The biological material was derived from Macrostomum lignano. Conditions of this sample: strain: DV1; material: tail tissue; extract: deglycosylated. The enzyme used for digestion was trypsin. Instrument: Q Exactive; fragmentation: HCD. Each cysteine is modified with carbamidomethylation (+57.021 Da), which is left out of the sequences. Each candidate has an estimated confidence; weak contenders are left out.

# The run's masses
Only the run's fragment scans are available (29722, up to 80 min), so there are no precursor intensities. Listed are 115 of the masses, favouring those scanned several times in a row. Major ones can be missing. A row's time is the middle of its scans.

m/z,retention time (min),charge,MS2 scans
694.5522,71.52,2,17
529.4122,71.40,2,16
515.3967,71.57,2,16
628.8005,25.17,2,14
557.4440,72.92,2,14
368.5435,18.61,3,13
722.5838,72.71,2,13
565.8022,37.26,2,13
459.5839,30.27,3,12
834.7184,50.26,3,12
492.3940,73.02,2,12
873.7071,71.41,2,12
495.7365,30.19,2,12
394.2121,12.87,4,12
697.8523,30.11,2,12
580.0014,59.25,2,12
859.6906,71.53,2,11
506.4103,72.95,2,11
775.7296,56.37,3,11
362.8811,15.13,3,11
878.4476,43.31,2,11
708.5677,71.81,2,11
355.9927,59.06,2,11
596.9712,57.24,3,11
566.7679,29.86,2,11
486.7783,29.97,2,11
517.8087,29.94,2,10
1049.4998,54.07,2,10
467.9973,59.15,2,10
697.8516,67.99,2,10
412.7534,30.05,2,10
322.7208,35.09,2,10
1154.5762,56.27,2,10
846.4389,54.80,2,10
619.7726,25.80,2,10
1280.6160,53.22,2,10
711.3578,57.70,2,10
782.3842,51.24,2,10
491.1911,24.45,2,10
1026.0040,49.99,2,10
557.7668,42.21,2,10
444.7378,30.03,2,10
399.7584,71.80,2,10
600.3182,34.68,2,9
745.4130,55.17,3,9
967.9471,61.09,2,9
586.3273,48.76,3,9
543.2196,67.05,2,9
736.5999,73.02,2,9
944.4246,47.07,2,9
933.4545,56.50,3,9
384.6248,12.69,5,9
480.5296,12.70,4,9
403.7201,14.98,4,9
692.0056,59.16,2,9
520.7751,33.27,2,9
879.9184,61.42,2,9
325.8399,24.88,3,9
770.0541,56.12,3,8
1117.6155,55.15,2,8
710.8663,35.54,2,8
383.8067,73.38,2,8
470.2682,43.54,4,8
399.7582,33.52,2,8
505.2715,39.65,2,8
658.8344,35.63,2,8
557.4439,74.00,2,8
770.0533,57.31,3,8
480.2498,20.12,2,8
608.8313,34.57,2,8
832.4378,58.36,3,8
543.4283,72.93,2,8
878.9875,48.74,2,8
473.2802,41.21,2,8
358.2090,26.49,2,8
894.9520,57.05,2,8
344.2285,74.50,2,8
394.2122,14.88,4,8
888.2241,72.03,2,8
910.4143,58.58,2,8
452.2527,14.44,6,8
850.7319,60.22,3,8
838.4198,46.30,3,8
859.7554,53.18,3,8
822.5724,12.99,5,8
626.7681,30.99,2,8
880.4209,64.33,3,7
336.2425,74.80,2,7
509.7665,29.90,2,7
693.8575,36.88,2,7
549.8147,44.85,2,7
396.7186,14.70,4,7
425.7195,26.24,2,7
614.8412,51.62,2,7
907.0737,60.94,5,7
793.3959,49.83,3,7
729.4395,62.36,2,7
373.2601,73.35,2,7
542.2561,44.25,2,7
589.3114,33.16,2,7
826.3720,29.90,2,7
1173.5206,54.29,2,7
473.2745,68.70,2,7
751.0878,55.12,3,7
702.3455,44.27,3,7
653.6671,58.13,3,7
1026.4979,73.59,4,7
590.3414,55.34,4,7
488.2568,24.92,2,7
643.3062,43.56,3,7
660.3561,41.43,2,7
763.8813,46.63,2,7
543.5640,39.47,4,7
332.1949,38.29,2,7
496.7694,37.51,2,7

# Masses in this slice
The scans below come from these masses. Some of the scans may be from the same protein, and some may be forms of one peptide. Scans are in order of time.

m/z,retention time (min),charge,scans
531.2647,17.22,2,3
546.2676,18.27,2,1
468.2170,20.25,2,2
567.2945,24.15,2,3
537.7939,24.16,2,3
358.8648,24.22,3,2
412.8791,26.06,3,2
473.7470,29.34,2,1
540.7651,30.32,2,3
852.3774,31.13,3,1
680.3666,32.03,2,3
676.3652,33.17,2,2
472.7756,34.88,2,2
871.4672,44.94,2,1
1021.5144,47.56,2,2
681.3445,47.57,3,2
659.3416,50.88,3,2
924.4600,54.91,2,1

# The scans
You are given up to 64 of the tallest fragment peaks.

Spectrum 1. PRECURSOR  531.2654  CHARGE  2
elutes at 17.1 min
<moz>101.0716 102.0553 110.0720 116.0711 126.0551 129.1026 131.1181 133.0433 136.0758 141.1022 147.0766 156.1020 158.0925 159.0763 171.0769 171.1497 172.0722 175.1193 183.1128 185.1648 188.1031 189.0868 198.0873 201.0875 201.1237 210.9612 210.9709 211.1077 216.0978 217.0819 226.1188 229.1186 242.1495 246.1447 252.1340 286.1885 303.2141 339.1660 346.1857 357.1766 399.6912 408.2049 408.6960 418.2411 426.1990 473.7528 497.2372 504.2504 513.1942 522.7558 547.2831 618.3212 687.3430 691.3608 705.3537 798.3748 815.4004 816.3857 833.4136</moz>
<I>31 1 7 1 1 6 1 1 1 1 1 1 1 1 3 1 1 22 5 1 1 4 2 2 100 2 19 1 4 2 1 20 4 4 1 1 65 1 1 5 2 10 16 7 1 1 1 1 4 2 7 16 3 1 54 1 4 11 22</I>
Putative IDs:
1. DLQSAEDKR, probability 99%
Protein: Uncharacterized protein (BOX15_Mlig010720g2, A0A267EM05)
Annotation: [(175.1193, "y1+"), (303.2141, "y2+"), (418.2411, "y3+"), (547.2831, "y4+"), (618.3212, "y5+"), (705.3537, "y6+"), (833.4136, "y7+"), (473.7528, "y8++"), (229.1186, "b2+"), (357.1766, "b3+"), (158.0925, "y1-NH3+"), (286.1885, "y2-NH3+"), (687.3430, "y6-H2O+"), (815.4004, "y7-H2O+"), (816.3857, "y7-NH3+"), (408.2049, "y7-H2O++"), (408.6960, "y7-NH3++"), (211.1077, "b2-H2O+"), (339.1660, "b3-H2O+"), (426.1990, "b4-H2O+"), (497.2372, "b5-H2O+"), (201.1237, "a2+"), (522.7558, "p-NH3++"), (159.0763, "int SA"), (188.1031, "int QS-CO"), (198.0873, "int QS-H2O"), (201.0875, "int AE"), (216.0978, "int QS"), (242.1495, "int LQ"), (101.0716, "immonium Q"), (102.0553, "immonium E")]

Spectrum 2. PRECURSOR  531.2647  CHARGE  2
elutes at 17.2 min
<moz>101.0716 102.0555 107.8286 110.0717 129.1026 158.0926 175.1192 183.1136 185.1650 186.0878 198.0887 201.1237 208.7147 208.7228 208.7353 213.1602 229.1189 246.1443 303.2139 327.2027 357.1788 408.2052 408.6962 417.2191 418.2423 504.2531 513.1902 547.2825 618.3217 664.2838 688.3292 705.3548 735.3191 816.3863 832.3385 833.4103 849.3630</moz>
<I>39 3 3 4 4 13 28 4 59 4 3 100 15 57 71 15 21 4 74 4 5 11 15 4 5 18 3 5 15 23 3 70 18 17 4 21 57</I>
Same precursor as scan 1 and at about the same time. Recurring here: that scan's b3+, y1+, y2+, y3+, y4+, y5+, y6+ and y7+.
Putative IDs:
1. DLQSAEDKR, probability 99%
Protein: Uncharacterized protein (BOX15_Mlig010720g2, A0A267EM05)
Annotation: [(175.1192, "y1+"), (303.2139, "y2+"), (418.2423, "y3+"), (547.2825, "y4+"), (618.3217, "y5+"), (705.3548, "y6+"), (833.4103, "y7+"), (229.1189, "b2+"), (357.1788, "b3+"), (158.0926, "y1-NH3+"), (688.3292, "y6-NH3+"), (816.3863, "y7-NH3+"), (408.2052, "y7-H2O++"), (408.6962, "y7-NH3++"), (201.1237, "a2+"), (101.0716, "immonium Q"), (102.0555, "immonium E")]
Likely also present: LVNACSGNAR, charge 2, m/z 531.26; its peaks: b2+ 213.1602, b3+ 327.2027, y4+ 417.2191, y5+ 504.2531, y6+ 664.2838, y7+ 735.3191, y8+ 849.3630

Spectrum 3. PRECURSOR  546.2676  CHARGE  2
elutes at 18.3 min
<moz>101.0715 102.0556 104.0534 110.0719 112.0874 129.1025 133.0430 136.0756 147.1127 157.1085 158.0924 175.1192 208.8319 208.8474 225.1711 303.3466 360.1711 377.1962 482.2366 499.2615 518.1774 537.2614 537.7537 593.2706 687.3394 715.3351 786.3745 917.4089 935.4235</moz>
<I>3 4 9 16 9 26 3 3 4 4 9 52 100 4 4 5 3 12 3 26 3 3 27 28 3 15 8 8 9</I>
Putative IDs:
1. RLNDSEAMR, probability 99%
Protein: Uncharacterized protein (BOX15_Mlig010720g2, A0A267EM05)
Annotation: [(175.1192, "y1+"), (377.1962, "y3+"), (593.2706, "y5+"), (935.4235, "y8+"), (499.2615, "b4+"), (715.3351, "b6+"), (786.3745, "b7+"), (917.4089, "b8+"), (157.1085, "y1-H2O+"), (158.0924, "y1-NH3+"), (360.1711, "y3-NH3+"), (482.2366, "b4-NH3+"), (687.3394, "a6+"), (537.2614, "p-H2O++"), (537.7537, "p-NH3++"), (102.0556, "immonium E"), (104.0534, "immonium M"), (112.0874, "immonium R-NH3")]

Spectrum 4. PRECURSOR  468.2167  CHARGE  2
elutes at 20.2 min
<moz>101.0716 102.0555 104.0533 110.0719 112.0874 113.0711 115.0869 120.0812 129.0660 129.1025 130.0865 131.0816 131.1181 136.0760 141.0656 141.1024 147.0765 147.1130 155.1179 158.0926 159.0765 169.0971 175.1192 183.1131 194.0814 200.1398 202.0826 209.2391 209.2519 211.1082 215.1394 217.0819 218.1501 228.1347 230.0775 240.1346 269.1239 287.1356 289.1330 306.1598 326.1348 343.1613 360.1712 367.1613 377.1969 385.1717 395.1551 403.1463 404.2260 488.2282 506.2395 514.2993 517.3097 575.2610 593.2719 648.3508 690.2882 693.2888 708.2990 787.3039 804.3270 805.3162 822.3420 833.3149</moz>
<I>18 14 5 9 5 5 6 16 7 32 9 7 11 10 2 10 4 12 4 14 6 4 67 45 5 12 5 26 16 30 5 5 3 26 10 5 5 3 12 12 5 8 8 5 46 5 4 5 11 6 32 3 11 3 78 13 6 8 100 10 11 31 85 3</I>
Against scan 3, the neutral mass is about 156.10 Da lighter. Recurring here: scan 3's y1+, y3+ and y5+. Shifted by that mass: that scan's b4+ to 343.1613 (b3+ here).
Putative IDs:
1. LNDSEAMR, probability 99%
Protein: Uncharacterized protein (BOX15_Mlig010720g2, A0A267EM05)
Annotation: [(175.1192, "y1+"), (306.1598, "y2+"), (377.1969, "y3+"), (506.2395, "y4+"), (593.2719, "y5+"), (708.2990, "y6+"), (822.3420, "y7+"), (228.1347, "b2+"), (343.1613, "b3+"), (158.0926, "y1-NH3+"), (289.1330, "y2-NH3+"), (360.1712, "y3-NH3+"), (488.2282, "y4-H2O+"), (575.2610, "y5-H2O+"), (690.2882, "y6-H2O+"), (804.3270, "y7-H2O+"), (805.3162, "y7-NH3+"), (211.1082, "b2-NH3+"), (326.1348, "b3-NH3+"), (200.1398, "a2+"), (202.0826, "int ND-CO"), (217.0819, "int SE"), (230.0775, "int ND"), (403.1463, "int DSEA"), (102.0555, "immonium E"), (104.0533, "immonium M"), (112.0874, "immonium R-NH3")]

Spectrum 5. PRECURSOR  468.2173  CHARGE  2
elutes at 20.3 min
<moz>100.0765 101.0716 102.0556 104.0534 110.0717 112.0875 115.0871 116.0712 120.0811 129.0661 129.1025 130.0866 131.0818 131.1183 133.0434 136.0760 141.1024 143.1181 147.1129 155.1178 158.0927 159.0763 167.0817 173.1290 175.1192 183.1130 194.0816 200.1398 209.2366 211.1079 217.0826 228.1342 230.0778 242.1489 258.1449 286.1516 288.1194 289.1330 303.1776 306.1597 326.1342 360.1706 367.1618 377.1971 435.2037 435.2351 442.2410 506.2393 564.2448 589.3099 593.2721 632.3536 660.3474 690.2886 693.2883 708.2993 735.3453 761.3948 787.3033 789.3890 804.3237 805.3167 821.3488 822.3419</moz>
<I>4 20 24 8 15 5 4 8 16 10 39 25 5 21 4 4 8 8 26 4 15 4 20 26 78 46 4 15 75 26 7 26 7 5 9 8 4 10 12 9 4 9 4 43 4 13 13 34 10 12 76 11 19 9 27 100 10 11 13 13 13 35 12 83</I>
The same precursor as scan 4 and at about the same time. Shared peaks include scan 4's b2+, y1+, y2+, y3+, y4+, y5+, y6+ and y7+.
Putative IDs:
1. LNDSEAMR, probability 99%
Protein: Uncharacterized protein (BOX15_Mlig010720g2, A0A267EM05)
Annotation: [(175.1192, "y1+"), (306.1597, "y2+"), (377.1971, "y3+"), (506.2393, "y4+"), (593.2721, "y5+"), (708.2993, "y6+"), (822.3419, "y7+"), (228.1342, "b2+"), (158.0927, "y1-NH3+"), (289.1330, "y2-NH3+"), (360.1706, "y3-NH3+"), (690.2886, "y6-H2O+"), (804.3237, "y7-H2O+"), (805.3167, "y7-NH3+"), (211.1079, "b2-NH3+"), (326.1342, "b3-NH3+"), (200.1398, "a2+"), (217.0826, "int SE"), (230.0778, "int ND"), (288.1194, "int SEA"), (102.0556, "immonium E"), (104.0534, "immonium M"), (112.0875, "immonium R-NH3")]

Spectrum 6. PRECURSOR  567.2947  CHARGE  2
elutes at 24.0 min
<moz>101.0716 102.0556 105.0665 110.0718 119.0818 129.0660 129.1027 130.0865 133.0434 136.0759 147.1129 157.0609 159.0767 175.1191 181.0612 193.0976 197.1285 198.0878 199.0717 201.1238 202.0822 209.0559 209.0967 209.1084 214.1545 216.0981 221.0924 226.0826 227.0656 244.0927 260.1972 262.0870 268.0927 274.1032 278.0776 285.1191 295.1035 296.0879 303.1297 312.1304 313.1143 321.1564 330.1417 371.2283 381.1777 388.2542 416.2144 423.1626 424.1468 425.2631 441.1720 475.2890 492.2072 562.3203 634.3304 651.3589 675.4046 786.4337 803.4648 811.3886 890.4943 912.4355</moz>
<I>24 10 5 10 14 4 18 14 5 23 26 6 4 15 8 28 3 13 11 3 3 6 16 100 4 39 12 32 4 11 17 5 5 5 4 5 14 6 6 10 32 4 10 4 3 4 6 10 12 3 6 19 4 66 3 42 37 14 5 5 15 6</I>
Putative IDs:
1. ENSQLSSQLK, probability 99%
Protein: Uncharacterized protein (BOX15_Mlig010720g2, A0A267EM05)
Annotation: [(147.1129, "y1+"), (260.1972, "y2+"), (388.2542, "y3+"), (475.2890, "y4+"), (562.3203, "y5+"), (675.4046, "y6+"), (803.4648, "y7+"), (890.4943, "y8+"), (244.0927, "b2+"), (129.1027, "y1-H2O+"), (130.0865, "y1-NH3+"), (371.2283, "y3-NH3+"), (786.4337, "y7-NH3+"), (226.0826, "b2-H2O+"), (227.0656, "b2-NH3+"), (313.1143, "b3-H2O+"), (441.1720, "b4-H2O+"), (102.0556, "a1+"), (216.0981, "a2+"), (303.1297, "a3+"), (201.1238, "int LS"), (202.0822, "int NS"), (312.1304, "int NSQ-H2O"), (330.1417, "int NSQ"), (416.2144, "int SQLS"), (101.0716, "immonium Q")]

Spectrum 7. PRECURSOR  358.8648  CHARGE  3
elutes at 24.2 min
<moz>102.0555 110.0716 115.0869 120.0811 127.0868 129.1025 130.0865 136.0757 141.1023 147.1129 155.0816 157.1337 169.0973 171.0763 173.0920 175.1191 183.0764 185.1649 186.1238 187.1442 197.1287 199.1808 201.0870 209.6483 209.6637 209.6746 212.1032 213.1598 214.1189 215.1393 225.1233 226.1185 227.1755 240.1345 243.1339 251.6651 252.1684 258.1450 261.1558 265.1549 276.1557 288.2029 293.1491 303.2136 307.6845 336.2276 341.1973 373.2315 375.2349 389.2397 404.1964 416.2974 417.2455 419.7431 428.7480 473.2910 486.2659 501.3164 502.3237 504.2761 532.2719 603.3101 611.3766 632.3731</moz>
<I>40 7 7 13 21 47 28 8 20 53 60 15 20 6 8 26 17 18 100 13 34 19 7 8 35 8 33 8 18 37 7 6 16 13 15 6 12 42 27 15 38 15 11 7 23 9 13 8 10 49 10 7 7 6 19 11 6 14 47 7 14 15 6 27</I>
Putative IDs:
1. EAELESLRK, probability 99%
Protein: Uncharacterized protein (BOX15_Mlig010720g2, A0A267EM05)
Annotation: [(147.1129, "y1+"), (303.2136, "y2+"), (416.2974, "y3+"), (252.1684, "y4++"), (632.3731, "y5+"), (373.2315, "y6++"), (201.0870, "b2+"), (129.1025, "y1-H2O+"), (130.0865, "y1-NH3+"), (307.6845, "y5-H2O++"), (428.7480, "y7-H2O++"), (183.0764, "b2-H2O+"), (102.0555, "a1+"), (173.0920, "a2+"), (486.2659, "int ESLR")]

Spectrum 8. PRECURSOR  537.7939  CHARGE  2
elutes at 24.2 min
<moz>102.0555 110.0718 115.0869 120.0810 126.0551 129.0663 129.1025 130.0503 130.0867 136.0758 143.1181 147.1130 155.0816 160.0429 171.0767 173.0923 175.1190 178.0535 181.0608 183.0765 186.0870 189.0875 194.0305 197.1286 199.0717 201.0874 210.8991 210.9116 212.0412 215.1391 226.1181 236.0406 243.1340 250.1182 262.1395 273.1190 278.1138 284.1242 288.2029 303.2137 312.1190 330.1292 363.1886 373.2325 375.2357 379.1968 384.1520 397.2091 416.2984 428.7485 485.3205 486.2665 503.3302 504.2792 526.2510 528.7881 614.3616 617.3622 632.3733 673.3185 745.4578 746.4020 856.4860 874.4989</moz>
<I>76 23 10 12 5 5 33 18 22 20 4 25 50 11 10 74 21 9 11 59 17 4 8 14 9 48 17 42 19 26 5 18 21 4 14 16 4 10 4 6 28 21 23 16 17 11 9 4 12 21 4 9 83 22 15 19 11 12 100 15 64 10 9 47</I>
Same neutral mass as scan 7, at another charge and at about the same time. Shared peaks include that scan's b2+, y1+, y2+, y3+, y5+ and y6++.
Putative IDs:
1. EAELESLRK, probability 99%
Protein: Uncharacterized protein (BOX15_Mlig010720g2, A0A267EM05)
Annotation: [(147.1130, "y1+"), (303.2137, "y2+"), (416.2984, "y3+"), (503.3302, "y4+"), (632.3733, "y5+"), (745.4578, "y6+"), (373.2325, "y6++"), (874.4989, "y7+"), (201.0874, "b2+"), (330.1292, "b3+"), (129.1025, "y1-H2O+"), (130.0867, "y1-NH3+"), (485.3205, "y4-H2O+"), (614.3616, "y5-H2O+"), (856.4860, "y7-H2O+"), (428.7485, "y7-H2O++"), (183.0765, "b2-H2O+"), (312.1190, "b3-H2O+"), (102.0555, "a1+"), (173.0923, "a2+"), (528.7881, "p-H2O++"), (215.1391, "int EL-CO"), (243.1340, "int EL"), (486.2665, "int ESLR")]

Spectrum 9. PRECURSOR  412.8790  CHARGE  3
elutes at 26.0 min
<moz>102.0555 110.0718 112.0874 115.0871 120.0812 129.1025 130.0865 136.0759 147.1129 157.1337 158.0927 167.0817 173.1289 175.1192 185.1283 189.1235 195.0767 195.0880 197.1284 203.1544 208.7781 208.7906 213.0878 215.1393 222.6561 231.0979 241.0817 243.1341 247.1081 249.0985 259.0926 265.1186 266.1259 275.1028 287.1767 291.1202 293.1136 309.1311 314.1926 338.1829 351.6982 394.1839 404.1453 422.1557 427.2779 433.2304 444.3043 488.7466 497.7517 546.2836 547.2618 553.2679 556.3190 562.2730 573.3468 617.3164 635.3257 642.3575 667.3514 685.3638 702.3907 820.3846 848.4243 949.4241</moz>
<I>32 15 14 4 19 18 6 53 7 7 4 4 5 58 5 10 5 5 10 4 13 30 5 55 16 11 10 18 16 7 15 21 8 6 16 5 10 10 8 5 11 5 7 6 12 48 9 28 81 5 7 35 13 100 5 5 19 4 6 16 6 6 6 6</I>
Putative IDs:
1. LEEYEEIRR, probability 99%
Protein: Uncharacterized protein (BOX15_Mlig010720g2, A0A267EM05)
Annotation: [(175.1192, "y1+"), (444.3043, "y3+"), (222.6561, "y3++"), (573.3468, "y4+"), (287.1767, "y4++"), (702.3907, "y5+"), (351.6982, "y5++"), (433.2304, "y6++"), (497.7517, "y7++"), (562.2730, "y8++"), (243.1341, "b2+"), (158.0927, "y1-NH3+"), (314.1926, "y2-NH3+"), (427.2779, "y3-NH3+"), (556.3190, "y4-NH3+"), (685.3638, "y5-NH3+"), (848.4243, "y6-NH3+"), (488.7466, "y7-H2O++"), (553.2679, "y8-H2O++"), (215.1393, "a2+"), (231.0979, "int EE-CO"), (241.0817, "int EE-H2O"), (259.0926, "int EE"), (265.1186, "int EY-CO"), (275.1028, "int EY-H2O"), (293.1136, "int EY"), (404.1453, "int EEY-H2O"), (422.1557, "int EEY"), (102.0555, "immonium E"), (112.0874, "immonium R-NH3"), (136.0759, "immonium Y")]

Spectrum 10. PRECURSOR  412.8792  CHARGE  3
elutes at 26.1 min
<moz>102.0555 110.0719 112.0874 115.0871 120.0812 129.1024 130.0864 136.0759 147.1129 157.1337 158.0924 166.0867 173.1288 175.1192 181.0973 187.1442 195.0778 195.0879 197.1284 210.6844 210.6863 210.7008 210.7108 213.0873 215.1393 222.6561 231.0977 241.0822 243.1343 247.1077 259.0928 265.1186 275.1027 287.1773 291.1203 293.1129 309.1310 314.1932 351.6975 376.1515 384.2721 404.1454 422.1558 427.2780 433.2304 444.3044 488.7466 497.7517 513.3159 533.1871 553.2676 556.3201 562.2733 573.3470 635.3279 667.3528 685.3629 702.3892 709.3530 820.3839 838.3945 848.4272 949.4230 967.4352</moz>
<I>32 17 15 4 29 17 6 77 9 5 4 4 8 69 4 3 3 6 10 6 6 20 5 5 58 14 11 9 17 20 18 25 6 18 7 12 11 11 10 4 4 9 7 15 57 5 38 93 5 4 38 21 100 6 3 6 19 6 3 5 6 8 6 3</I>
The same precursor as scan 9 and at about the same time. The peaks in common include scan 9's y3++, y4+, y4++, y5+, y5++, y6++, y7++ and y8++.
Putative IDs:
1. LEEYEEIRR, probability 99%
Protein: Uncharacterized protein (BOX15_Mlig010720g2, A0A267EM05)
Annotation: [(175.1192, "y1+"), (444.3044, "y3+"), (222.6561, "y3++"), (573.3470, "y4+"), (287.1773, "y4++"), (702.3892, "y5+"), (351.6975, "y5++"), (433.2304, "y6++"), (497.7517, "y7++"), (562.2733, "y8++"), (243.1343, "b2+"), (158.0924, "y1-NH3+"), (314.1932, "y2-NH3+"), (427.2780, "y3-NH3+"), (556.3201, "y4-NH3+"), (685.3629, "y5-NH3+"), (848.4272, "y6-NH3+"), (488.7466, "y7-H2O++"), (553.2676, "y8-H2O++"), (215.1393, "a2+"), (231.0977, "int EE-CO"), (241.0822, "int EE-H2O"), (259.0928, "int EE"), (265.1186, "int EY-CO"), (275.1027, "int EY-H2O"), (293.1129, "int EY"), (404.1454, "int EEY-H2O"), (422.1558, "int EEY"), (102.0555, "immonium E"), (112.0874, "immonium R-NH3"), (136.0759, "immonium Y")]

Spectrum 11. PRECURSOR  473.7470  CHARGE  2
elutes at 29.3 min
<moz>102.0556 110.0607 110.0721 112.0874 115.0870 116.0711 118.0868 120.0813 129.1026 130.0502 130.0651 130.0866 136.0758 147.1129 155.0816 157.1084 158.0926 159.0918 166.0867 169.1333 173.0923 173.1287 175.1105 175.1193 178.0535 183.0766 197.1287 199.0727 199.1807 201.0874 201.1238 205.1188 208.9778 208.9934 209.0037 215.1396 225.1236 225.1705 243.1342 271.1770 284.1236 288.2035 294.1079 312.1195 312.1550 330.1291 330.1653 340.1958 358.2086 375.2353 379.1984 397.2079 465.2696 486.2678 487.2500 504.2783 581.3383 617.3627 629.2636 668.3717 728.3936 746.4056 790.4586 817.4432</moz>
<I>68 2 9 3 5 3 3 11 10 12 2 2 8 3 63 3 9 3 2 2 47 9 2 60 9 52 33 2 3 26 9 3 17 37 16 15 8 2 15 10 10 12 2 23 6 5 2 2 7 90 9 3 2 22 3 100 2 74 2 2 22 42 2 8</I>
Compared with scan 7, the neutral mass is about 128.09 Da lighter. Recurring here: that scan's b2+. Shifted by that mass: scan 7's y2+ to 175.1193 (y1+ here), y3+ to 288.2035 (y2+ here), y5+ to 504.2783 (y4+ here).
Putative IDs:
1. EAELESLR, probability 99%
Protein: Uncharacterized protein (BOX15_Mlig010720g2, A0A267EM05)
Annotation: [(175.1193, "y1+"), (288.2035, "y2+"), (375.2353, "y3+"), (504.2783, "y4+"), (617.3627, "y5+"), (746.4056, "y6+"), (817.4432, "y7+"), (201.0874, "b2+"), (330.1291, "b3+"), (157.1084, "y1-H2O+"), (158.0926, "y1-NH3+"), (271.1770, "y2-NH3+"), (358.2086, "y3-NH3+"), (486.2678, "y4-H2O+"), (487.2500, "y4-NH3+"), (728.3936, "y6-H2O+"), (183.0766, "b2-H2O+"), (312.1195, "b3-H2O+"), (102.0556, "a1+"), (173.0923, "a2+"), (173.1287, "int SL-CO"), (201.1238, "int SL"), (215.1396, "int EL-CO"), (225.1236, "int EL-H2O"), (243.1342, "int EL"), (312.1550, "int LES-H2O"), (330.1653, "int LES"), (112.0874, "immonium R-NH3")]

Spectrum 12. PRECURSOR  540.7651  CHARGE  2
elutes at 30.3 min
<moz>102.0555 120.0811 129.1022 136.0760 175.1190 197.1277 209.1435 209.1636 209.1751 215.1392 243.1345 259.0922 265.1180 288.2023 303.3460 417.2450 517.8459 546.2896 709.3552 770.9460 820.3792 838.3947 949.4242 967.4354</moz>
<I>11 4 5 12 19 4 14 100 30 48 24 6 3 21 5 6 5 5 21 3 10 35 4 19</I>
Putative IDs:
1. IEEYEEIR, probability 50%
2. LEEYEEIR, probability 50%
Protein: Uncharacterized protein (BOX15_Mlig010720g2, A0A267EM05)
Annotation for the leading candidate: [(175.1190, "y1+"), (288.2023, "y2+"), (417.2450, "y3+"), (546.2896, "y4+"), (709.3552, "y5+"), (838.3947, "y6+"), (967.4354, "y7+"), (243.1345, "b2+"), (820.3792, "y6-H2O+"), (949.4242, "y7-H2O+"), (215.1392, "a2+"), (259.0922, "int EE"), (102.0555, "immonium E"), (136.0760, "immonium Y")]

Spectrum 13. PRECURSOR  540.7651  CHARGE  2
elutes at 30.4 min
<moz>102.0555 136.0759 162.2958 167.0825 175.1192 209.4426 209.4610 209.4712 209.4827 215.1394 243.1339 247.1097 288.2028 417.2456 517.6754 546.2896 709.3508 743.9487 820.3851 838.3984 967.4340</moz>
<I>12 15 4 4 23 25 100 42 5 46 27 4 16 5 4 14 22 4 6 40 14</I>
Putative IDs:
1. IEEYEEIR, probability 50%
2. LEEYEEIR, probability 50%
Protein: Uncharacterized protein (BOX15_Mlig010720g2, A0A267EM05)
Annotation for the leading candidate: [(175.1192, "y1+"), (288.2028, "y2+"), (417.2456, "y3+"), (546.2896, "y4+"), (709.3508, "y5+"), (838.3984, "y6+"), (967.4340, "y7+"), (243.1339, "b2+"), (820.3851, "y6-H2O+"), (215.1394, "a2+"), (102.0555, "immonium E"), (136.0759, "immonium Y")]

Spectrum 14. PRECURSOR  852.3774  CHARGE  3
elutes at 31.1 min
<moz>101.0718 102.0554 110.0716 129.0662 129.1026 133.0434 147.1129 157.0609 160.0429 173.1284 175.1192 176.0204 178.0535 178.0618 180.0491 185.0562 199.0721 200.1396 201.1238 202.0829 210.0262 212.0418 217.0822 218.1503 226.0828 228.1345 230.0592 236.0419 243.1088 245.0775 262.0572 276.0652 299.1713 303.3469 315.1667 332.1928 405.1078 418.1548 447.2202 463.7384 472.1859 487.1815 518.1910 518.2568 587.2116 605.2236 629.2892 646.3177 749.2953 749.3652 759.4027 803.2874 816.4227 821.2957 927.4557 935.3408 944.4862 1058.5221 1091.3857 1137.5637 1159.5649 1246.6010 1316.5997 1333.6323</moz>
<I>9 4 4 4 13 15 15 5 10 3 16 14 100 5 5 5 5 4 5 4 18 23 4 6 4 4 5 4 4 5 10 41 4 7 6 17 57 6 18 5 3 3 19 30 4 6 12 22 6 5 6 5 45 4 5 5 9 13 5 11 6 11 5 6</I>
Putative IDs:
1. CDELSSENSSLSSTNQGLQADNAK, probability 99%
Protein: Uncharacterized protein (BOX15_Mlig010720g2, A0A267EM05)
Annotation: [(147.1129, "y1+"), (218.1503, "y2+"), (332.1928, "y3+"), (447.2202, "y4+"), (518.2568, "y5+"), (646.3177, "y6+"), (759.4027, "y7+"), (816.4227, "y8+"), (944.4862, "y9+"), (1058.5221, "y10+"), (1159.5649, "y11+"), (1246.6010, "y12+"), (1333.6323, "y13+"), (276.0652, "b2+"), (405.1078, "b3+"), (518.1910, "b4+"), (605.2236, "b5+"), (821.2957, "b7+"), (935.3408, "b8+"), (129.1026, "y1-H2O+"), (200.1396, "y2-H2O+"), (201.1238, "y2-NH3+"), (315.1667, "y3-NH3+"), (629.2892, "y6-NH3+"), (927.4557, "y9-NH3+"), (463.7384, "y9-H2O++"), (1316.5997, "y13-NH3+"), (587.2116, "b5-H2O+"), (803.2874, "b7-H2O+"), (1091.3857, "b10-H2O+"), (133.0434, "a1+"), (199.0721, "int SE-H2O"), (202.0829, "int NS"), (217.0822, "int SE"), (243.1088, "int NQ"), (245.0775, "int DE"), (299.1713, "int QGL"), (418.1548, "int SSEN"), (101.0718, "immonium Q"), (102.0554, "immonium E")]

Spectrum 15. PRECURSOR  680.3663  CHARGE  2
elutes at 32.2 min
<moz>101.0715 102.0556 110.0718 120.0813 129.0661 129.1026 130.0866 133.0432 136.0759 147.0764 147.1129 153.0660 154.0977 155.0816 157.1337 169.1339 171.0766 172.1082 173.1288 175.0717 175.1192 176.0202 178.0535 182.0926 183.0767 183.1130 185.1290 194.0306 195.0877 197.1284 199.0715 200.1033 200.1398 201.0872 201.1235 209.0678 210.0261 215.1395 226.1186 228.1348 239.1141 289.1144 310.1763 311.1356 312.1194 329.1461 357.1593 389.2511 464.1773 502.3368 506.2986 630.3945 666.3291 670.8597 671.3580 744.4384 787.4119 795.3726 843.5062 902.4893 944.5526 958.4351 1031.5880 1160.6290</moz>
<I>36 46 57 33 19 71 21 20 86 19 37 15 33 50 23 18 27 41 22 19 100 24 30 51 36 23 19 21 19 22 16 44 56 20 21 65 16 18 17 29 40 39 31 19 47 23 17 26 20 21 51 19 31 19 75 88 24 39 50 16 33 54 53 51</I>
Putative IDs:
1. QAESTVNQLTIR, probability 99%
Protein: Uncharacterized protein (BOX15_Mlig010720g2, A0A267EM05)
Annotation: [(175.1192, "y1+"), (389.2511, "y3+"), (502.3368, "y4+"), (630.3945, "y5+"), (744.4384, "y6+"), (843.5062, "y7+"), (944.5526, "y8+"), (1031.5880, "y9+"), (1160.6290, "y10+"), (200.1033, "b2+"), (329.1461, "b3+"), (182.0926, "b2-H2O+"), (183.0767, "b2-NH3+"), (311.1356, "b3-H2O+"), (312.1194, "b3-NH3+"), (101.0715, "a1+"), (172.1082, "a2+"), (671.3580, "p-H2O++"), (102.0556, "immonium E")]

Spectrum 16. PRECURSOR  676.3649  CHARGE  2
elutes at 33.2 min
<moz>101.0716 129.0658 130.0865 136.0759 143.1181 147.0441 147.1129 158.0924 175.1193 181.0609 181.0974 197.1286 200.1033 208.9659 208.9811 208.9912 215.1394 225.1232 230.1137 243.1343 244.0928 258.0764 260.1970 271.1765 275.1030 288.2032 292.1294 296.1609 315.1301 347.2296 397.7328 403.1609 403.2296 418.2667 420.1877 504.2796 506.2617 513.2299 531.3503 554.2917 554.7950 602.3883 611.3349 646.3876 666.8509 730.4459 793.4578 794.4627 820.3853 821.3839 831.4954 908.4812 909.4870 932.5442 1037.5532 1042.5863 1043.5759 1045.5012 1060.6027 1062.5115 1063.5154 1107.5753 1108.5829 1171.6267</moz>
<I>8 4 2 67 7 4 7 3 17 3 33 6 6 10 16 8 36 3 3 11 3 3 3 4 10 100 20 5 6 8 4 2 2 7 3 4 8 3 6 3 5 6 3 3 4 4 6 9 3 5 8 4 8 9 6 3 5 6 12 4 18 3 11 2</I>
Putative IDs:
1. YQQTTQALASLK, probability 99%
Protein: Uncharacterized protein (BOX15_Mlig010720g2, A0A267EM05)
Annotation: [(147.1129, "y1+"), (260.1970, "y2+"), (347.2296, "y3+"), (418.2667, "y4+"), (531.3503, "y5+"), (602.3883, "y6+"), (730.4459, "y7+"), (831.4954, "y8+"), (932.5442, "y9+"), (1060.6027, "y10+"), (292.1294, "b2+"), (420.1877, "b3+"), (821.3839, "b7+"), (130.0865, "y1-NH3+"), (1042.5863, "y10-H2O+"), (1043.5759, "y10-NH3+"), (1171.6267, "y11-NH3+"), (275.1030, "b2-NH3+"), (403.1609, "b3-NH3+"), (101.0716, "immonium Q"), (136.0759, "immonium Y")]

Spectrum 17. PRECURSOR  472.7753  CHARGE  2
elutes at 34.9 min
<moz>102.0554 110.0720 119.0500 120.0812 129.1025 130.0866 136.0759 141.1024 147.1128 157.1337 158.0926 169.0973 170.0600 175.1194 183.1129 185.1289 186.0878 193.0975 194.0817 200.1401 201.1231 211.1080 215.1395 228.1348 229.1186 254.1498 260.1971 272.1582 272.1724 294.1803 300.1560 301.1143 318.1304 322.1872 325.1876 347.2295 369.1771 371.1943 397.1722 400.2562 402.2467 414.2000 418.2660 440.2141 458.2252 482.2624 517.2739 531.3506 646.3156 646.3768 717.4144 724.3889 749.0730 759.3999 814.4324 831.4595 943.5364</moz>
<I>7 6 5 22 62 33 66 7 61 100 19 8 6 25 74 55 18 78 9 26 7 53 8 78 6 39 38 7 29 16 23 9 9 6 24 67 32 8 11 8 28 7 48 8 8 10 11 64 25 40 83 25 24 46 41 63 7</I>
Putative IDs:
1. LNADLASLK, probability 99%
Protein: Uncharacterized protein (BOX15_Mlig010720g2, A0A267EM05)
Annotation: [(147.1128, "y1+"), (260.1971, "y2+"), (347.2295, "y3+"), (418.2660, "y4+"), (531.3506, "y5+"), (646.3768, "y6+"), (717.4144, "y7+"), (831.4595, "y8+"), (228.1348, "b2+"), (414.2000, "b4+"), (129.1025, "y1-H2O+"), (130.0866, "y1-NH3+"), (400.2562, "y4-H2O+"), (201.1231, "y4-NH3++"), (814.4324, "y8-NH3+"), (211.1080, "b2-NH3+"), (397.1722, "b4-NH3+"), (200.1401, "a2+"), (157.1337, "int LA-CO"), (158.0926, "int NA-CO"), (185.1289, "int LA"), (186.0878, "int NA"), (229.1186, "int DL"), (254.1498, "int LAS-H2O"), (272.1582, "int LAS"), (300.1560, "int ADL"), (301.1143, "int NAD"), (371.1943, "int ADLA")]

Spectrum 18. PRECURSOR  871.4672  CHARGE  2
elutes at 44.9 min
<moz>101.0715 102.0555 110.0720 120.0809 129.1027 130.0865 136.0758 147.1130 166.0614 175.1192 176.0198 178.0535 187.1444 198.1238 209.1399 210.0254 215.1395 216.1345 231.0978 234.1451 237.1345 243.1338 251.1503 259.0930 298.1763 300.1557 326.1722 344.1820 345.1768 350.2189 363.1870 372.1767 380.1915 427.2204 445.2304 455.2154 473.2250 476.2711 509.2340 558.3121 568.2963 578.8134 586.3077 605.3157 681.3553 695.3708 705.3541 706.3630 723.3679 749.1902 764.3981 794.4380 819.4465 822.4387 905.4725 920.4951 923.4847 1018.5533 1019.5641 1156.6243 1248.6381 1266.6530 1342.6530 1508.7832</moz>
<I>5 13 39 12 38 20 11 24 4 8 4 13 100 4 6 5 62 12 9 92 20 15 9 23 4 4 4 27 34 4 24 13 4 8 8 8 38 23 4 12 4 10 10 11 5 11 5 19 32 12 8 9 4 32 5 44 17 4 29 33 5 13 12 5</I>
Putative IDs:
1. TIEELHVTITEIESK, probability 99%
Protein: Uncharacterized protein (BOX15_Mlig010720g2, A0A267EM05)
Annotation: [(147.1130, "y1+"), (234.1451, "y2+"), (363.1870, "y3+"), (476.2711, "y4+"), (605.3157, "y5+"), (706.3630, "y6+"), (819.4465, "y7+"), (920.4951, "y8+"), (1019.5641, "y9+"), (1156.6243, "y10+"), (578.8134, "y10++"), (764.3981, "y13++"), (215.1395, "b2+"), (344.1820, "b3+"), (473.2250, "b4+"), (586.3077, "b5+"), (723.3679, "b6+"), (822.4387, "b7+"), (923.4847, "b8+"), (1266.6530, "b11+"), (1508.7832, "b13+"), (129.1027, "y1-H2O+"), (130.0865, "y1-NH3+"), (216.1345, "y2-H2O+"), (345.1768, "y3-H2O+"), (326.1722, "b3-H2O+"), (455.2154, "b4-H2O+"), (568.2963, "b5-H2O+"), (705.3541, "b6-H2O+"), (905.4725, "b8-H2O+"), (1018.5533, "b9-H2O+"), (1248.6381, "b11-H2O+"), (187.1444, "a2+"), (445.2304, "a4+"), (558.3121, "a5+"), (695.3708, "a6+"), (794.4380, "a7+"), (209.1399, "int HV-CO"), (231.0978, "int TE"), (237.1345, "int HV"), (243.1338, "int IE"), (251.1503, "int LH"), (259.0930, "int EE"), (350.2189, "int LHV"), (372.1767, "int IEE"), (380.1915, "int ELH"), (509.2340, "int EELH"), (102.0555, "immonium E"), (110.0720, "immonium H")]

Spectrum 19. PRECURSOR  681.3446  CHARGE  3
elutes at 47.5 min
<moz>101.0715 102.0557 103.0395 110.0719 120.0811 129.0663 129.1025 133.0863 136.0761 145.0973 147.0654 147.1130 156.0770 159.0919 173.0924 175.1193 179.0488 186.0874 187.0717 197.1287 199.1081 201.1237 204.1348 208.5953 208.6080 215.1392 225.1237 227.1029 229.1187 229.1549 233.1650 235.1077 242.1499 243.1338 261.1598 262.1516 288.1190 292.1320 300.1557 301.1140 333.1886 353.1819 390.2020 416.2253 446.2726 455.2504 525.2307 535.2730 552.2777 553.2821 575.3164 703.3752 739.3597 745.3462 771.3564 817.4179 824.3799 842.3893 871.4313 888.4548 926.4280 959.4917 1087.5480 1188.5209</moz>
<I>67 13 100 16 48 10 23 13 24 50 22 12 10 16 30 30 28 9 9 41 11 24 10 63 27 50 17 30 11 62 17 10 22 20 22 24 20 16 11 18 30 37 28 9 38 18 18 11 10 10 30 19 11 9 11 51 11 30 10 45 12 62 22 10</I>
Putative IDs:
1. ELQGDIDALQAANQELASR, probability 99%
Protein: Uncharacterized protein (BOX15_Mlig010720g2, A0A267EM05)
Annotation: [(175.1193, "y1+"), (262.1516, "y2+"), (333.1886, "y3+"), (446.2726, "y4+"), (575.3164, "y5+"), (703.3752, "y6+"), (817.4179, "y7+"), (888.4548, "y8+"), (959.4917, "y9+"), (1087.5480, "y10+"), (243.1338, "b2+"), (771.3564, "b7+"), (842.3893, "b8+"), (871.4313, "y8-NH3+"), (535.2730, "y10-H2O++"), (225.1237, "b2-H2O+"), (353.1819, "b3-H2O+"), (525.2307, "b5-H2O+"), (824.3799, "b8-H2O+"), (102.0557, "a1+"), (215.1392, "a2+"), (300.1557, "int IDA"), (301.1140, "int QGD"), (101.0715, "immonium Q")]

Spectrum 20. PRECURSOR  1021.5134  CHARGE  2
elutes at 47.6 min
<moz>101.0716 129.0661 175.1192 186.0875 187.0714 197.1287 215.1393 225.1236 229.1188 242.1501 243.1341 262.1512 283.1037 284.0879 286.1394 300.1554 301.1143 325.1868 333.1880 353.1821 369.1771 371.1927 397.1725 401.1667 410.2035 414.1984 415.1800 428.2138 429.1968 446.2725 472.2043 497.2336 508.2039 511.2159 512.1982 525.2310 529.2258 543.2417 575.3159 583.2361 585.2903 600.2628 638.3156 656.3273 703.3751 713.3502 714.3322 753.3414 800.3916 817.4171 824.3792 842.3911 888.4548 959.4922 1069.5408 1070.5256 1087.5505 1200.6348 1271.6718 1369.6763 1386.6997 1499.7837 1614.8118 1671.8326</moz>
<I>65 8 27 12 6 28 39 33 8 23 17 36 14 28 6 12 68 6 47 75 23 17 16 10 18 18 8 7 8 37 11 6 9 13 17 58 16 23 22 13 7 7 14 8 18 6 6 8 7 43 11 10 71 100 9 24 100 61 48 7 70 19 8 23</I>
Same neutral mass as scan 19, at another charge and at about the same time. The peaks in common include that scan's y3+, y4+, y5+, y6+, y7+, y8+, y9+ and y10+.
Putative IDs:
1. ELQGDIDALQAANQELASR, probability 99%
Protein: Uncharacterized protein (BOX15_Mlig010720g2, A0A267EM05)
Annotation: [(175.1192, "y1+"), (262.1512, "y2+"), (333.1880, "y3+"), (446.2725, "y4+"), (575.3159, "y5+"), (703.3751, "y6+"), (817.4171, "y7+"), (888.4548, "y8+"), (959.4922, "y9+"), (1087.5505, "y10+"), (1200.6348, "y11+"), (1271.6718, "y12+"), (1386.6997, "y13+"), (1499.7837, "y14+"), (1614.8118, "y15+"), (1671.8326, "y16+"), (243.1341, "b2+"), (371.1927, "b3+"), (428.2138, "b4+"), (543.2417, "b5+"), (656.3273, "b6+"), (842.3911, "b8+"), (800.3916, "y7-NH3+"), (1069.5408, "y10-H2O+"), (1070.5256, "y10-NH3+"), (1369.6763, "y13-NH3+"), (225.1236, "b2-H2O+"), (353.1821, "b3-H2O+"), (410.2035, "b4-H2O+"), (525.2310, "b5-H2O+"), (638.3156, "b6-H2O+"), (753.3414, "b7-H2O+"), (824.3792, "b8-H2O+"), (215.1393, "a2+"), (186.0875, "int QG"), (187.0714, "int DA"), (229.1188, "int DI"), (242.1501, "int LQ"), (286.1394, "int GDI"), (300.1554, "int IDA"), (301.1143, "int QGD"), (401.1667, "int GDID"), (414.1984, "int LQGD"), (415.1800, "int DIDA"), (101.0716, "immonium Q")]

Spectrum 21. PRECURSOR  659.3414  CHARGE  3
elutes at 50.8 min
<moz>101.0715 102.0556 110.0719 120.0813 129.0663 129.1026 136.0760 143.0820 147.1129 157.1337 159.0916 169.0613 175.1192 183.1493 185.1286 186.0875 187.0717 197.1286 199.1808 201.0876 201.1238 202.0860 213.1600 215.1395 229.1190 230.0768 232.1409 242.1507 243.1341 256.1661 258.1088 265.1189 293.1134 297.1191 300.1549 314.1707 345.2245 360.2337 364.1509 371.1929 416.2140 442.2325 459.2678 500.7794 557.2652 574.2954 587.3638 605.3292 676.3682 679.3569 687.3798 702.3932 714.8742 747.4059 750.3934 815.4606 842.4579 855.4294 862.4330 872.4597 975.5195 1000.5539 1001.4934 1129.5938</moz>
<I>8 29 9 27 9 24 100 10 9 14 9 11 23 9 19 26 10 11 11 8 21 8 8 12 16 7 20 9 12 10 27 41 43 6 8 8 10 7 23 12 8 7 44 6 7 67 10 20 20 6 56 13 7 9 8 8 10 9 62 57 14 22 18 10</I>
Putative IDs:
1. KYEALAADLEGQIDNLGR, probability 99%
Protein: Uncharacterized protein (BOX15_Mlig010720g2, A0A267EM05)
Annotation: [(175.1192, "y1+"), (232.1409, "y2+"), (345.2245, "y3+"), (459.2678, "y4+"), (574.2954, "y5+"), (687.3798, "y6+"), (872.4597, "y8+"), (1001.4934, "y9+"), (605.3292, "b5+"), (676.3682, "b6+"), (747.4059, "b7+"), (862.4330, "b8+"), (975.5195, "b9+"), (557.2652, "y5-NH3+"), (855.4294, "y8-NH3+"), (143.0820, "int AA"), (157.1337, "int AL-CO"), (185.1286, "int AL"), (186.0875, "int GQ"), (187.0717, "int AD"), (201.0876, "int EA"), (201.1238, "int DL-CO"), (215.1395, "int LE-CO"), (229.1190, "int DL"), (230.0768, "int DN"), (242.1507, "int QI"), (243.1341, "int LE"), (256.1661, "int ALA"), (258.1088, "int AAD"), (265.1189, "int YE-CO"), (293.1134, "int YE"), (300.1549, "int ADL"), (314.1707, "int EAL"), (364.1509, "int YEA"), (371.1929, "int LAAD"), (101.0715, "immonium Q"), (102.0556, "immonium E"), (136.0760, "immonium Y")]

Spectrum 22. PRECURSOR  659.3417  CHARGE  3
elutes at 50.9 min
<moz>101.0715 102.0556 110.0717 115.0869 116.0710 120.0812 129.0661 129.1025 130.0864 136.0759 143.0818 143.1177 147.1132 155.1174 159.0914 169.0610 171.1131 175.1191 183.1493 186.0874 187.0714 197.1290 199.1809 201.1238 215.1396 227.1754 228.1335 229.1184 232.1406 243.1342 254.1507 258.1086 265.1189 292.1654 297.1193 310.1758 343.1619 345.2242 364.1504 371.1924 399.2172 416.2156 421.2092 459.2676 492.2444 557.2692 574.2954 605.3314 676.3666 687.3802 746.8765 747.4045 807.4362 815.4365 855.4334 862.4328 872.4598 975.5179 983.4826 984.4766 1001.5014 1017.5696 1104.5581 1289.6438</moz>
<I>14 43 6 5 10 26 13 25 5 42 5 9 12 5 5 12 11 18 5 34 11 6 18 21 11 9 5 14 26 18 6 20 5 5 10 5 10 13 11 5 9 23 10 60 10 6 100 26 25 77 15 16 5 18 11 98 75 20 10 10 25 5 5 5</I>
The same precursor as scan 21 and at about the same time. Recurring here: scan 21's y1+, y2+, y3+, y4+, y5+, y6+, y8+ and y9+.
Putative IDs:
1. KYEALAADLEGQIDNLGR, probability 99%
Protein: Uncharacterized protein (BOX15_Mlig010720g2, A0A267EM05)
Annotation: [(175.1191, "y1+"), (232.1406, "y2+"), (345.2242, "y3+"), (459.2676, "y4+"), (574.2954, "y5+"), (687.3802, "y6+"), (815.4365, "y7+"), (872.4598, "y8+"), (1001.5014, "y9+"), (292.1654, "b2+"), (421.2092, "b3+"), (492.2444, "b4+"), (605.3314, "b5+"), (676.3666, "b6+"), (747.4045, "b7+"), (862.4328, "b8+"), (975.5179, "b9+"), (1104.5581, "b10+"), (1289.6438, "b12+"), (557.2692, "y5-NH3+"), (399.2172, "y7-H2O++"), (855.4334, "y8-NH3+"), (983.4826, "y9-H2O+"), (984.4766, "y9-NH3+"), (115.0869, "int AA-CO"), (143.0818, "int AA"), (143.1177, "int LG-CO"), (171.1131, "int LG"), (186.0874, "int GQ"), (187.0714, "int AD"), (201.1238, "int DL-CO"), (215.1396, "int LE-CO"), (228.1335, "int NL"), (229.1184, "int DL"), (243.1342, "int LE"), (258.1086, "int AAD"), (343.1619, "int IDN"), (364.1504, "int YEA"), (371.1924, "int LAAD"), (101.0715, "immonium Q"), (102.0556, "immonium E"), (136.0759, "immonium Y")]

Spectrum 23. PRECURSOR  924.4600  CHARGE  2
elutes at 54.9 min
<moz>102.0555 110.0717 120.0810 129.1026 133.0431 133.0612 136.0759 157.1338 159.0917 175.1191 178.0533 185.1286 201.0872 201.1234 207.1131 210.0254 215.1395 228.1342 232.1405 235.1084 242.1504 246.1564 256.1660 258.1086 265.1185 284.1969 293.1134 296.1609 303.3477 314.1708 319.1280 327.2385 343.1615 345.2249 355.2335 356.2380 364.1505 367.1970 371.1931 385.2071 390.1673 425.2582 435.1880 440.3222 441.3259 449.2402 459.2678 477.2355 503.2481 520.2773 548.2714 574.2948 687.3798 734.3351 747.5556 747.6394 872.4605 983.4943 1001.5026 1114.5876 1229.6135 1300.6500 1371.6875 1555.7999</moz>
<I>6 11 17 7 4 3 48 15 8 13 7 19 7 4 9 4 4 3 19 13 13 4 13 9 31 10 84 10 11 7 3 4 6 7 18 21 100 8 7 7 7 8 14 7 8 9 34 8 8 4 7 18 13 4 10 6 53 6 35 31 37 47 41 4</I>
Against scan 21, this peptide measures about 128.10 Da lighter. Recurring here: scan 21's y1+, y2+, y3+, y4+, y5+, y6+, y8+ and y9+. Moved by the same mass: scan 21's b5+ to 477.2355 (b4+ here), b6+ to 548.2714 (b5+ here), b8+ to 734.3351 (b7+ here).
Putative IDs:
1. YEALAADLEGQIDNLGR, probability 99%
Protein: Uncharacterized protein (BOX15_Mlig010720g2, A0A267EM05)
Annotation: [(175.1191, "y1+"), (232.1405, "y2+"), (345.2249, "y3+"), (459.2678, "y4+"), (574.2948, "y5+"), (687.3798, "y6+"), (872.4605, "y8+"), (1001.5026, "y9+"), (1114.5876, "y10+"), (1229.6135, "y11+"), (1300.6500, "y12+"), (1371.6875, "y13+"), (1555.7999, "y15+"), (293.1134, "b2+"), (364.1505, "b3+"), (477.2355, "b4+"), (548.2714, "b5+"), (734.3351, "b7+"), (983.4943, "y9-H2O+"), (265.1185, "a2+"), (449.2402, "a4+"), (520.2773, "a5+"), (157.1338, "int AL-CO"), (185.1286, "int AL"), (201.0872, "int EA"), (228.1342, "int NL"), (242.1504, "int QI"), (256.1660, "int ALA"), (258.1086, "int AAD"), (296.1609, "int EAL-H2O"), (314.1708, "int EAL"), (343.1615, "int IDN"), (371.1931, "int LAAD"), (385.2071, "int EALA"), (102.0555, "immonium E"), (136.0759, "immonium Y")]

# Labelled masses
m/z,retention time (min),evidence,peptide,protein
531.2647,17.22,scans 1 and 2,DLQSAEDKR,Uncharacterized protein (A0A267EM05)
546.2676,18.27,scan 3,RLNDSEAMR,Uncharacterized protein (A0A267EM05)
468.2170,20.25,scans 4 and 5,LNDSEAMR,Uncharacterized protein (A0A267EM05)
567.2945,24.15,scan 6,ENSQLSSQLK,Uncharacterized protein (A0A267EM05)
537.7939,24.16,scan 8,EAELESLRK,Uncharacterized protein (A0A267EM05)
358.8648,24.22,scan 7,EAELESLRK,Uncharacterized protein (A0A267EM05)
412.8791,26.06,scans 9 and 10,LEEYEEIRR,Uncharacterized protein (A0A267EM05)
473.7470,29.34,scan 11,EAELESLR,Uncharacterized protein (A0A267EM05)
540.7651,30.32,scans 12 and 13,IEEYEEIR (I or L uncertain),Uncharacterized protein (A0A267EM05)
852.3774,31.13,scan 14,CDELSSENSSLSSTNQGLQADNAK,Uncharacterized protein (A0A267EM05)
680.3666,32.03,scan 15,QAESTVNQLTIR,Uncharacterized protein (A0A267EM05)
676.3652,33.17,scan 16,YQQTTQALASLK,Uncharacterized protein (A0A267EM05)
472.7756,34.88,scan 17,LNADLASLK,Uncharacterized protein (A0A267EM05)
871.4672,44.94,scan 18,TIEELHVTITEIESK,Uncharacterized protein (A0A267EM05)
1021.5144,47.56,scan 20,ELQGDIDALQAANQELASR,Uncharacterized protein (A0A267EM05)
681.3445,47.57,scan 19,ELQGDIDALQAANQELASR,Uncharacterized protein (A0A267EM05)
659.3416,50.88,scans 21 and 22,KYEALAADLEGQIDNLGR,Uncharacterized protein (A0A267EM05)
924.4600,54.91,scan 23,YEALAADLEGQIDNLGR,Uncharacterized protein (A0A267EM05)

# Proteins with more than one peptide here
- Scans 1, 2, 3, 4, 5, 6, 7, 8, 9, 10, 11, 12, 13, 14, 15, 16, 17, 18, 19, 20, 21, 22 and 23: 16 peptides of Uncharacterized protein (BOX15_Mlig010720g2, A0A267EM05). These scans cover residues 307-315, 326-334, 370-388, 391-426, 430-438, 444-453, 465-473, 501-512, 523-531, 536-550 and 561-578 of its 894 residues.